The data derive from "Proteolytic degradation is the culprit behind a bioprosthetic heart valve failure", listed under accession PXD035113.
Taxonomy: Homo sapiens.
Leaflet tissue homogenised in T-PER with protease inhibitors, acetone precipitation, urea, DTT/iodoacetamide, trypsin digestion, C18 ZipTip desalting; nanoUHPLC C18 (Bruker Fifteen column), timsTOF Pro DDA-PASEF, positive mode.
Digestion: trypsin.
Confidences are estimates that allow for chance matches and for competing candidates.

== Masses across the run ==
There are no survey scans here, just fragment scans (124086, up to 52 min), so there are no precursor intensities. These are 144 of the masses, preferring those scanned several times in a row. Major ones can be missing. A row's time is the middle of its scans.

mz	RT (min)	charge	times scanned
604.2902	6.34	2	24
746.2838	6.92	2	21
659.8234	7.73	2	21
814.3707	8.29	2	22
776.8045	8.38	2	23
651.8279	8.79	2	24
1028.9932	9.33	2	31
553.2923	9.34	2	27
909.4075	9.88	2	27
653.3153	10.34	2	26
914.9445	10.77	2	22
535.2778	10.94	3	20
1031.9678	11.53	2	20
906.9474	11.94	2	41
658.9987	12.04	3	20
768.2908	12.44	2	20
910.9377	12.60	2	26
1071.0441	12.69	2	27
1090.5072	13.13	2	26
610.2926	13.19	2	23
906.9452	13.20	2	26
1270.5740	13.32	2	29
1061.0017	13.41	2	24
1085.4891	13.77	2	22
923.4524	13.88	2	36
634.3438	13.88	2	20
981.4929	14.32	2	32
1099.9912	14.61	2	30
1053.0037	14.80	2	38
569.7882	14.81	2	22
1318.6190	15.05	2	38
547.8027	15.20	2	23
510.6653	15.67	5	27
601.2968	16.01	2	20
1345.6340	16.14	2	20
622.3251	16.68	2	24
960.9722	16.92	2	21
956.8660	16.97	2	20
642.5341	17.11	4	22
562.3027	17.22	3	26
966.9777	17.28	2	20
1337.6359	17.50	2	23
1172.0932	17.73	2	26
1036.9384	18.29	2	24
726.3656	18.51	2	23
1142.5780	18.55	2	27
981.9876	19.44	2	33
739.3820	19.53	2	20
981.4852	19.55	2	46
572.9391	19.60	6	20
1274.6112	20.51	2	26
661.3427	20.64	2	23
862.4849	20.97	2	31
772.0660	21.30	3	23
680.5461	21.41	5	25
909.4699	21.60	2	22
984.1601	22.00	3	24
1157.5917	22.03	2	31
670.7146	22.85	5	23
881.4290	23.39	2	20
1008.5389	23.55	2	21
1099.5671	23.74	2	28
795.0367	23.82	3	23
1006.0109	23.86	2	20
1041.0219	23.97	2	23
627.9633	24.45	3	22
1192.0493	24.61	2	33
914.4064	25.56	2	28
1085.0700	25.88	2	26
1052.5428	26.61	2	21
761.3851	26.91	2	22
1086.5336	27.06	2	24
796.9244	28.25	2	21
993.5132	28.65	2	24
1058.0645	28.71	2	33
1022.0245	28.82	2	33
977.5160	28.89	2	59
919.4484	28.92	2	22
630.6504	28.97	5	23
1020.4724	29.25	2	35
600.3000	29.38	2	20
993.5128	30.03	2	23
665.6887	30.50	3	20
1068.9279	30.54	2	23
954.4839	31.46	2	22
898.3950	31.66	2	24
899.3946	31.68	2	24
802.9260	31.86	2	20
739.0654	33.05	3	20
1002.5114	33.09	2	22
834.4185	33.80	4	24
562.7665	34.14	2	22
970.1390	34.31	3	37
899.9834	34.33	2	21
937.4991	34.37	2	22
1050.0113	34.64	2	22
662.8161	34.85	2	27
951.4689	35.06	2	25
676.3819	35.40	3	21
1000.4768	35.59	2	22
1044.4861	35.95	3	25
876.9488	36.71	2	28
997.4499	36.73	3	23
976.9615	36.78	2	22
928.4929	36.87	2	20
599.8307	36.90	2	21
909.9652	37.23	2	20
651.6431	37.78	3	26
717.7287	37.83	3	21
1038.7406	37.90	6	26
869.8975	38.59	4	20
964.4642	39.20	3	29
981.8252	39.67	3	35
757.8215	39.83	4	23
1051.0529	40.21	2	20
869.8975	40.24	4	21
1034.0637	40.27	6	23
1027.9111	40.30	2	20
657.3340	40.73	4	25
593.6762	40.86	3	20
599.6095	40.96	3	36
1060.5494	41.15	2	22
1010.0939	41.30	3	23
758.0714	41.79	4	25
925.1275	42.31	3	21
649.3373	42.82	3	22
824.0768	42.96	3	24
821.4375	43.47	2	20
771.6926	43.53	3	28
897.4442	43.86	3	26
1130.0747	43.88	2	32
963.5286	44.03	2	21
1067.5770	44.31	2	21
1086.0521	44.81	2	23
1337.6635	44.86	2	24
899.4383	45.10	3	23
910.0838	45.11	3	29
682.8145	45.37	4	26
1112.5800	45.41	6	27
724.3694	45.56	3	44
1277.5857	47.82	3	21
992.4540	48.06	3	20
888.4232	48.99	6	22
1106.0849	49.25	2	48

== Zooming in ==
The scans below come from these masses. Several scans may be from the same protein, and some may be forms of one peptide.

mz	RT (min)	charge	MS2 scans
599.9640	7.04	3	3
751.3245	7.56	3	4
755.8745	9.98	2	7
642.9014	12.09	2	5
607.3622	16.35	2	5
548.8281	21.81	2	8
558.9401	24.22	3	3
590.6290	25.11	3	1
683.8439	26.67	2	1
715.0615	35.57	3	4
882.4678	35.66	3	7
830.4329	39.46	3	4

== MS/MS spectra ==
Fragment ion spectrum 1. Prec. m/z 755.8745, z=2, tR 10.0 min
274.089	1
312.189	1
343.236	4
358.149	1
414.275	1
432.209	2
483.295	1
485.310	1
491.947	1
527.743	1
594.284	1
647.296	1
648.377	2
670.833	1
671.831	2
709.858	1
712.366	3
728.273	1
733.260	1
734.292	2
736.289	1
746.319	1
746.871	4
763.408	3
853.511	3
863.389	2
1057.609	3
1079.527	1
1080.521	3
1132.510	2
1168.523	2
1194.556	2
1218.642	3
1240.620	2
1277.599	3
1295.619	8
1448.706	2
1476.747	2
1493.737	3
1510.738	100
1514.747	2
Peak annotations: 343.24 y3; 414.28 y4; 485.31 y5; 648.38 y6; 763.41 y7; 1079.53 y11; 1194.56 y12; 1295.62 y13; 712.37 y14++; 432.21 b4; 647.30 b7; 863.39 b9; 1168.52 b12; 1277.60 y13-H2O; 746.87 precursor-H2O++; 1510.74 precursor
Peptide call: SKTDGGTTDYAAPVK
Confidence: 0.99

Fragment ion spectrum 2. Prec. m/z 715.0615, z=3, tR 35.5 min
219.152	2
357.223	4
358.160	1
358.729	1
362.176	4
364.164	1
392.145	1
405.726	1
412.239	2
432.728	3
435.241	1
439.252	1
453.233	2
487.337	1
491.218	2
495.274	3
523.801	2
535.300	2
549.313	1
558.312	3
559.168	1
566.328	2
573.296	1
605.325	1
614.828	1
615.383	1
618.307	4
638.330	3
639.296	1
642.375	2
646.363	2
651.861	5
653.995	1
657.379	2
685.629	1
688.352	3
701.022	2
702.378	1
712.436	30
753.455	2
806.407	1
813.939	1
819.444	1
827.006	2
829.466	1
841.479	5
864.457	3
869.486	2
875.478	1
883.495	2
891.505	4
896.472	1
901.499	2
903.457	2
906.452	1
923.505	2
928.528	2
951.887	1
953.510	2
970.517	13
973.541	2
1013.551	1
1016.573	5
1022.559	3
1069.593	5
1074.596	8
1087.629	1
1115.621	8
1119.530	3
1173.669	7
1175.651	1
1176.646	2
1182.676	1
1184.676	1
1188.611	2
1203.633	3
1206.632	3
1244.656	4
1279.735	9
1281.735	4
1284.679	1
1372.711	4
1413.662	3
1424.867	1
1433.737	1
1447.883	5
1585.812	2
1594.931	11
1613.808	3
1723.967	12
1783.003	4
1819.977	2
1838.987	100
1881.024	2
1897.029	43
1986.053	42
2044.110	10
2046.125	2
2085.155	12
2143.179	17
Peak annotations: 864.46 y8; 432.73 y8++; 1074.60 y10; 1173.67 y11; 651.86 y12++; 841.48 b7; 970.52 b8; 1069.59 b9; 535.30 b9++; 1279.74 b11; 819.44 b15++; 1013.55 b18++; 1284.68 y12-H2O; 439.25 b3-NH3; 412.24 b7-H2O++; 2143.18 precursor
Peptide call: IRWNASLEVPLASSIRTMV
Confidence: 0.90

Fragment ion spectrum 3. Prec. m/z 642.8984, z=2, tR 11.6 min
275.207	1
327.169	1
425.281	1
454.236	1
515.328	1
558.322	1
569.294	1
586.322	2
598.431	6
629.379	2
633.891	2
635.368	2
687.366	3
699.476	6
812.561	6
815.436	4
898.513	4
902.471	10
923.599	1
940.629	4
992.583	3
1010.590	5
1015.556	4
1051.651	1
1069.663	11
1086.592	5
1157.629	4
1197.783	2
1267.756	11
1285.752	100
Peak annotations: 275.21 y2; 598.43 y5; 699.48 y6; 812.56 y7; 940.63 y8; 1069.66 y9; 586.32 b5; 687.37 b6; 1010.59 b9; 923.60 y8-NH3; 1051.65 y9-H2O; 327.17 b3-H2O; 569.29 b5-NH3; 992.58 b9-H2O; 558.32 a5; 633.89 precursor-H2O++
Peptide call: SKEQLTPLIKK
Confidence: 0.99
Probably mixed in: KAAISGENAGLVR [z=2] - 515.33 y5; 815.44 y8; 902.47 y9; 1015.56 y10; 1086.59 y11; 1157.63 y12

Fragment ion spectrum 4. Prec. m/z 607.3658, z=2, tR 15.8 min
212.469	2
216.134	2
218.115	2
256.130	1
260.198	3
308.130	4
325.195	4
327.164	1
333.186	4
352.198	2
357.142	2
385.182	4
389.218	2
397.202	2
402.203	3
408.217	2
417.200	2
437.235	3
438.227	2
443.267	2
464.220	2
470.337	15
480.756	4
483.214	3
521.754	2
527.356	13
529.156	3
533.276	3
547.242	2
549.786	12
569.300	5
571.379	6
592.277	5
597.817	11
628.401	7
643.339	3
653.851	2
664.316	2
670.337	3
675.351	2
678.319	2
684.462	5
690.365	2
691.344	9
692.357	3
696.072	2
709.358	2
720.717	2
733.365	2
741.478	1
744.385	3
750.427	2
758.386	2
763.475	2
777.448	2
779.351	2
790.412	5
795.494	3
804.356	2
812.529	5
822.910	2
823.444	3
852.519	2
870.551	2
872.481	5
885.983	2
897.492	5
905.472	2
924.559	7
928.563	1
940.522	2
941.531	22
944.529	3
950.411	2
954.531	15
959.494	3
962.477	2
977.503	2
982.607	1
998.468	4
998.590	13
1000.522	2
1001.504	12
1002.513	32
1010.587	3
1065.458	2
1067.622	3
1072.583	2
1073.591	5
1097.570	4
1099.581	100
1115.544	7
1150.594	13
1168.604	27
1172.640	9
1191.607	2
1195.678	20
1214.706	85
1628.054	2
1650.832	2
Peak annotations: 260.20 y2; 470.34 y4; 571.38 y5; 684.46 y6; 812.53 y7; 998.59 y8; 216.13 b2; 402.20 b3; 643.34 b5; 744.39 b6; 954.53 b8; 1067.62 b9; 795.49 y7-NH3; 823.44 b7-H2O
Peptide call: SKE[Carbamidomethyl]QLTPLIK
Confidence: 0.40

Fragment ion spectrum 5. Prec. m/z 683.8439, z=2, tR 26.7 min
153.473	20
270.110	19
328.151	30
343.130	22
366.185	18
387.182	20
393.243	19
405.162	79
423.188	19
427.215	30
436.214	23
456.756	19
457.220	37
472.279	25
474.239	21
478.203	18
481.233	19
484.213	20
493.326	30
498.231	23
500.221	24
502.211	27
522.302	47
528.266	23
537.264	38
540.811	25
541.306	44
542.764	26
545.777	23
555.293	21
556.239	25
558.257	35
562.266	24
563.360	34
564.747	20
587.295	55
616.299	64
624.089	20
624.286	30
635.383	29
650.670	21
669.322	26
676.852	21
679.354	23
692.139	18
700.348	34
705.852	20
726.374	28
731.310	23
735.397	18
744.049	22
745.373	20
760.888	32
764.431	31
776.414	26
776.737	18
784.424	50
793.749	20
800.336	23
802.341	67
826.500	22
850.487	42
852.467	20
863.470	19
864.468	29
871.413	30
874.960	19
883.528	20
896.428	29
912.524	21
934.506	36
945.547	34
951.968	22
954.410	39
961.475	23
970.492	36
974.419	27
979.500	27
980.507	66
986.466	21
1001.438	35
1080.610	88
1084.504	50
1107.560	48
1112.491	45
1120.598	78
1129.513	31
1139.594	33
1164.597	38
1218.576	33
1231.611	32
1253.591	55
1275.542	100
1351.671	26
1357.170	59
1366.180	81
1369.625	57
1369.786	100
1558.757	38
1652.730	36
Peak annotations: 522.30 y4; 635.38 y5; 764.43 y6; 980.51 y8; 387.18 b4
Peptide call: DLGTESQ[Deamidated]IFISR
Confidence: 0.45

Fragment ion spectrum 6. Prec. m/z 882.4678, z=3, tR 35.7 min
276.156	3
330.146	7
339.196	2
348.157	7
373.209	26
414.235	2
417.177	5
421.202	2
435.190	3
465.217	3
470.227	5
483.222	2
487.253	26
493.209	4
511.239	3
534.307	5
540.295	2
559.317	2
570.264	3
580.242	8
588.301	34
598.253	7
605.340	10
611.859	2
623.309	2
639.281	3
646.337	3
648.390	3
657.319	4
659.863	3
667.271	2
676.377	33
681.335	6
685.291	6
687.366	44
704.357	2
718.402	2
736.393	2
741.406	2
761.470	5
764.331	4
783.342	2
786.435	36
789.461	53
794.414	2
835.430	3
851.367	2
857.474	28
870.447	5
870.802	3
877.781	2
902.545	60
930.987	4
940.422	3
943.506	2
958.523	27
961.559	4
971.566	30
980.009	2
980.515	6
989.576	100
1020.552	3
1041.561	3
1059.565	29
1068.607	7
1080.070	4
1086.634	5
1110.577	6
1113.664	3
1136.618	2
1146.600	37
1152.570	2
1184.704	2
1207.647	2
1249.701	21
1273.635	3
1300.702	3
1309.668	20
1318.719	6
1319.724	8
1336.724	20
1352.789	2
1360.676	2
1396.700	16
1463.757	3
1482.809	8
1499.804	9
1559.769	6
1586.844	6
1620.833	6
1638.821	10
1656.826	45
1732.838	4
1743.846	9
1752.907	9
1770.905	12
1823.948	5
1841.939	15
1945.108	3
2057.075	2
Peak annotations: 276.16 y2; 373.21 y3; 487.25 y4; 588.30 y5; 687.37 y6; 786.44 y7; 857.47 y8; 958.52 y9; 1059.57 y10; 1146.60 y11; 1309.67 y12; 1396.70 y13; 1559.77 y14; 1656.83 y15; 1743.85 y16; 534.31 b4; 605.34 b5; 676.38 b6; 789.46 b7; 902.55 b8; 989.58 b9; 1086.63 b10; 1249.70 b11; 1336.72 b12; 1499.80 b13; 1586.84 b14; 980.01 b18++; 1080.07 b20++; 470.23 y4-NH3; 1041.56 y10-H2O; 646.34 y12-H2O++; 1638.82 y15-H2O; 971.57 b9-H2O; 1068.61 b10-H2O; 1318.72 b12-H2O; 1319.72 b12-NH3; 659.86 b12-H2O++; 741.41 b13-H2O++; 835.43 b15-H2O++; 1770.91 b16-H2O; 1841.94 b17-H2O; 1020.55 b19-H2O++; 761.47 a7; 330.15 internal SPY-H2O; 348.16 internal SPY; 414.24 internal VVTN; 435.19 internal SPYS; 598.25 internal PYSYS
Peptide call: RYTIAALLSPYSYSTTAVVTNPKE
Confidence: 0.99

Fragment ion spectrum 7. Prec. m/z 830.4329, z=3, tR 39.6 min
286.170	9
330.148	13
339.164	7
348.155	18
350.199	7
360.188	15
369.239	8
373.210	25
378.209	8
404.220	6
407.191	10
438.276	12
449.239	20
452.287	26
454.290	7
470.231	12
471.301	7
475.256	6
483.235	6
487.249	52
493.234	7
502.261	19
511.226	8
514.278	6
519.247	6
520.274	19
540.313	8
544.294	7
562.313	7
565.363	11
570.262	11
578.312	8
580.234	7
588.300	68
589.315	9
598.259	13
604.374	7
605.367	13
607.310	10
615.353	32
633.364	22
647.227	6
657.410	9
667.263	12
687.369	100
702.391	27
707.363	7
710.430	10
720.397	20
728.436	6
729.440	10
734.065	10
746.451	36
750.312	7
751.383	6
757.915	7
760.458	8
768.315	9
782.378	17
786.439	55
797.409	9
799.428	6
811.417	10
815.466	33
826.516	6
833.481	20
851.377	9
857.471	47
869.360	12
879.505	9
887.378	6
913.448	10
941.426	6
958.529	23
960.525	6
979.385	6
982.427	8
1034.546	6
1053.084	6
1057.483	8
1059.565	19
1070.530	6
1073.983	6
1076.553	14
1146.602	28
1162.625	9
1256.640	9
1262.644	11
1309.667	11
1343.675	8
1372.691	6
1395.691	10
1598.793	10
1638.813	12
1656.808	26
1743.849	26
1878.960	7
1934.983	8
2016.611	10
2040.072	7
Against scan 6, the neutral mass is about 156.10 Da lighter. Recurring here: scan 6's y7, y8, y9, y10, y11, y12, y15 and y16. Shifted by that mass: scan 6's b4 to 378.21 (b3 here), b5 to 449.24 (b4 here), b6 to 520.27 (b5 here), b7 to 633.36 (b6 here), b8 to 746.45 (b7 here).
Peak annotations: 373.21 y3; 487.25 y4; 588.30 y5; 687.37 y6; 786.44 y7; 857.47 y8; 958.53 y9; 1059.57 y10; 1146.60 y11; 1309.67 y12; 1656.81 y15; 1743.85 y16; 378.21 b3; 449.24 b4; 520.27 b5; 633.36 b6; 746.45 b7; 833.48 b8; 1343.68 b12; 470.23 y4-NH3; 1638.81 y15-H2O; 360.19 b3-H2O; 502.26 b5-H2O; 615.35 b6-H2O; 728.44 b7-H2O; 815.47 b8-H2O; 1162.63 b11-H2O; 605.37 a6; 330.15 internal SPY-H2O; 348.16 internal SPY
Peptide call: YTIAALLSPYSYSTTAVVTNPKE
Confidence: 0.99

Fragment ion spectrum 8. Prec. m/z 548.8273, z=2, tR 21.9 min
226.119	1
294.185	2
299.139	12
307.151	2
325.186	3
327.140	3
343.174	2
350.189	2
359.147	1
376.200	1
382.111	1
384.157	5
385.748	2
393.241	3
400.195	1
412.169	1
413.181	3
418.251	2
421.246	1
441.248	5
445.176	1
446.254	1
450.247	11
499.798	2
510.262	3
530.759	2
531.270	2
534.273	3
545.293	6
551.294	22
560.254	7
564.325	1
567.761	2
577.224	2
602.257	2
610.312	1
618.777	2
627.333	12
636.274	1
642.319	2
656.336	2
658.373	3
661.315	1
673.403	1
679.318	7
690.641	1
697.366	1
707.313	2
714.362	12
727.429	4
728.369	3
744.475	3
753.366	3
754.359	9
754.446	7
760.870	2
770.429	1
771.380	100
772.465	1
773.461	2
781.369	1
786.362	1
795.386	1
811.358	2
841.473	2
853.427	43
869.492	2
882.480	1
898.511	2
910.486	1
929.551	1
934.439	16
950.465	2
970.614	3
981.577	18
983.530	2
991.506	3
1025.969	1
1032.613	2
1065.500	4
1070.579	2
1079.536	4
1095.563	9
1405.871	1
Peak annotations: no assignments
Peptide call: unidentified
Part of the spectrum fits: YYGYTGAFR [z=2] - 384.16 b3; 450.25 y4; 551.29 y5; 714.36 y6; 771.38 y7; 934.44 y8

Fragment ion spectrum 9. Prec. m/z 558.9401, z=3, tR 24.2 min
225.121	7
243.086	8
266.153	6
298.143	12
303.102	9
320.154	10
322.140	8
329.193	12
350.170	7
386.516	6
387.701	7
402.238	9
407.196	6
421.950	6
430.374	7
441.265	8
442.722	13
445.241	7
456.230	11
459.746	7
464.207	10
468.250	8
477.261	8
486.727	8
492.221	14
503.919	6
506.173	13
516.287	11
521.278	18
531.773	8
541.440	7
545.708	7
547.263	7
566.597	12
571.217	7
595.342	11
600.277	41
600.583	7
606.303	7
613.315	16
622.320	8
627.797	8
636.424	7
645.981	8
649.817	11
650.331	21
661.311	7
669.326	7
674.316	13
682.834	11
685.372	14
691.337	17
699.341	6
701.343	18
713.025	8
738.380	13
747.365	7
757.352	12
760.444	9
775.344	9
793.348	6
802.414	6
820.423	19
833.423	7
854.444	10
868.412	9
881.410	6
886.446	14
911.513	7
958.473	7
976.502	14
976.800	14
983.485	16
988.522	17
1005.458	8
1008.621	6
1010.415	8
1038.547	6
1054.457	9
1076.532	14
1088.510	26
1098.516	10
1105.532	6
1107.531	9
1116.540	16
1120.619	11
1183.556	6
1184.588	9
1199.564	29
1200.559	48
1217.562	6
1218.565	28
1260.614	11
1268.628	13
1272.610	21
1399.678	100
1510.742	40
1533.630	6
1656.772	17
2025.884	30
Peak annotations: 407.20 y3; 820.42 y7; 983.49 y8; 1098.52 y9; 1199.56 y10; 600.28 y10++; 649.82 y11++; 1268.63 b11; 802.41 y7-H2O; 674.32 b6-H2O
Peptide call: FQTVTDYGKDLMEK
Confidence: 0.99

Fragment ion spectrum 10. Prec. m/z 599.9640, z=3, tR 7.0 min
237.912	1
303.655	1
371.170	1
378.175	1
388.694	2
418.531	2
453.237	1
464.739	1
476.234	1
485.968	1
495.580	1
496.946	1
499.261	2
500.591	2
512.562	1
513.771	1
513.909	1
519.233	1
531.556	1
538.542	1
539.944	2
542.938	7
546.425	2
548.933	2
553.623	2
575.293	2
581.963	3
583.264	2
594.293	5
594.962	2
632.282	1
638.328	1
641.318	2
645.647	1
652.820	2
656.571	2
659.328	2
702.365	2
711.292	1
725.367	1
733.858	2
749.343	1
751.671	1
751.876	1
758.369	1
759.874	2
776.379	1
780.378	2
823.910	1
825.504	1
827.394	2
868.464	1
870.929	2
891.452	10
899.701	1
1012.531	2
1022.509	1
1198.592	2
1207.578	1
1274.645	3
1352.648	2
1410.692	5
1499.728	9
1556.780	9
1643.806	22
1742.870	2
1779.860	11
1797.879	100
Peak annotations: no assignments
Peptide call: unassigned

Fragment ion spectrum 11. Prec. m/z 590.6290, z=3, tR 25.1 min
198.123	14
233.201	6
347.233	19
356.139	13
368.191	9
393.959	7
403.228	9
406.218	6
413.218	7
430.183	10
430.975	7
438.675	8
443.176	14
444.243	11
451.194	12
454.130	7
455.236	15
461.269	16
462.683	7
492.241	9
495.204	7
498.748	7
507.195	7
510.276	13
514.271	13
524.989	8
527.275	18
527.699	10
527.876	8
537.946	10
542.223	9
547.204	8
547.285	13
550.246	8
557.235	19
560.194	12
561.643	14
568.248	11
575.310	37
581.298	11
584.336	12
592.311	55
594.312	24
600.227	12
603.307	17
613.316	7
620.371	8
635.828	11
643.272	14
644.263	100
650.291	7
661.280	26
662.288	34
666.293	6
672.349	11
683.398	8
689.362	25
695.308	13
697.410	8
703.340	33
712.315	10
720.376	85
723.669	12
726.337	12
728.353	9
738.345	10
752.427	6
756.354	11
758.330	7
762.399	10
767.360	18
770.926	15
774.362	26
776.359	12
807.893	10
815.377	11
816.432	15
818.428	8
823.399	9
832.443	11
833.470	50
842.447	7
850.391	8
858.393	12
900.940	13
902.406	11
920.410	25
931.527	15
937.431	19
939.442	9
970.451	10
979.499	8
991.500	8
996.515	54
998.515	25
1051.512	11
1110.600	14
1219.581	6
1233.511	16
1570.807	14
Peak annotations: 347.23 y3; 461.27 y4; 592.31 y5; 720.38 y6; 833.47 y7; 996.52 y8; 661.28 b6; 774.36 b7; 937.43 b8; 444.24 y4-NH3; 703.34 y6-NH3; 816.43 y7-NH3; 979.50 y8-NH3; 542.22 b5-H2O; 643.27 b6-H2O; 644.26 b6-NH3; 756.35 b7-H2O; 920.41 b8-NH3
Peptide call: DDSKNTLYLQMNSLK
Confidence: 0.99

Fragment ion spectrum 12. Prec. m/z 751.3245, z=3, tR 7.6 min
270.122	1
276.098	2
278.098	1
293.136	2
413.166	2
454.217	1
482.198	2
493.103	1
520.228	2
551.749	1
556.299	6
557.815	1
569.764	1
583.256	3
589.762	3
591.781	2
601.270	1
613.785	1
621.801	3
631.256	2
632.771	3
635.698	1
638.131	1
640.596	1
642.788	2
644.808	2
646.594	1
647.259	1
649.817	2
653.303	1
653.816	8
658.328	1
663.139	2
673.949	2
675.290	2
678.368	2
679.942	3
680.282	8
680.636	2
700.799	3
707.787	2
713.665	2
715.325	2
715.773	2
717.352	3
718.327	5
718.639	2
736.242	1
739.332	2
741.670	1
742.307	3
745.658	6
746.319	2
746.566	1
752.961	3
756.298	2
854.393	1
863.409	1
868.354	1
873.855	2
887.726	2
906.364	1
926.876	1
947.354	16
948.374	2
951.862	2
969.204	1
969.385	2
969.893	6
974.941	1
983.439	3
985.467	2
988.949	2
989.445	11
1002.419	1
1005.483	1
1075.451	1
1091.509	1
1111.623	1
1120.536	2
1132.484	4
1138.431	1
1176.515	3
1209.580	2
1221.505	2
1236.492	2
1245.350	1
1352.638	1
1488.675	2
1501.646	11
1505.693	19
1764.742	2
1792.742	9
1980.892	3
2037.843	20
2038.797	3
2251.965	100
Peak annotations: 276.10 y2; 413.17 y3; 947.35 y7; 1075.45 y8; 1132.48 y9; 631.26 y10++; 868.35 y14++; 1792.74 y15; 2037.84 y18; 854.39 b9; 653.30 b13++; 988.95 b18++; 551.75 b11-H2O++; 644.81 b13-NH3++; 745.66 precursor-NH3+++; 2251.97 precursor
Peptide call: TLTSGGHAEHEGKPYC[Carbamidomethyl]NHPC[Carbamidomethyl]
Confidence: 0.99

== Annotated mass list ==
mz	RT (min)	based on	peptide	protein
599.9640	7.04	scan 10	unknown	-
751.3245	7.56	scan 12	TLTSGGHAEHEGKPYC[Carbamidomethyl]NHPC[Carbamidomethyl]	CRIP1
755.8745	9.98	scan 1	SKTDGGTTDYAAPVK	IGHV3-15
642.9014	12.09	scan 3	SKEQLTPLIKK	APOA2
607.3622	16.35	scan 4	SKE[Carbamidomethyl]QLTPLIK (only a guess)	APOA2, if the peptide is right
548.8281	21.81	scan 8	unknown	-
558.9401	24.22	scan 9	FQTVTDYGKDLMEK	APOA2
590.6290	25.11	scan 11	DDSKNTLYLQMNSLK	IGHV3-15
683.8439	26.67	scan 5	DLGTESQ[Deamidated]IFISR (only a guess)	GDI2, if the peptide is right
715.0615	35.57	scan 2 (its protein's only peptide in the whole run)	IRWNASLEVPLASSIRTMV	STON2 (rests on one peptide)
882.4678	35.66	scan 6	RYTIAALLSPYSYSTTAVVTNPKE	TTR
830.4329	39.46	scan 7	YTIAALLSPYSYSTTAVVTNPKE	TTR

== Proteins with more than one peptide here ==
- Scans 1 and 11: 2 peptides of Immunoglobulin heavy variable 3-15 (IGHV3-15, A0A0B4J1V0). These scans cover residues 72-86 and 94-108 of its 119 residues.
- Scans 3 and 9: 2 peptides of Apolipoprotein A-II (APOA2, P02652). These scans cover residues 38-51 and 68-78 of its 100 residues. Scan 4 may belong here too.
- Scans 6 and 7: 2 peptides of Transthyretin (TTR, P02766). These scans cover residues 124-147 of its 147 residues.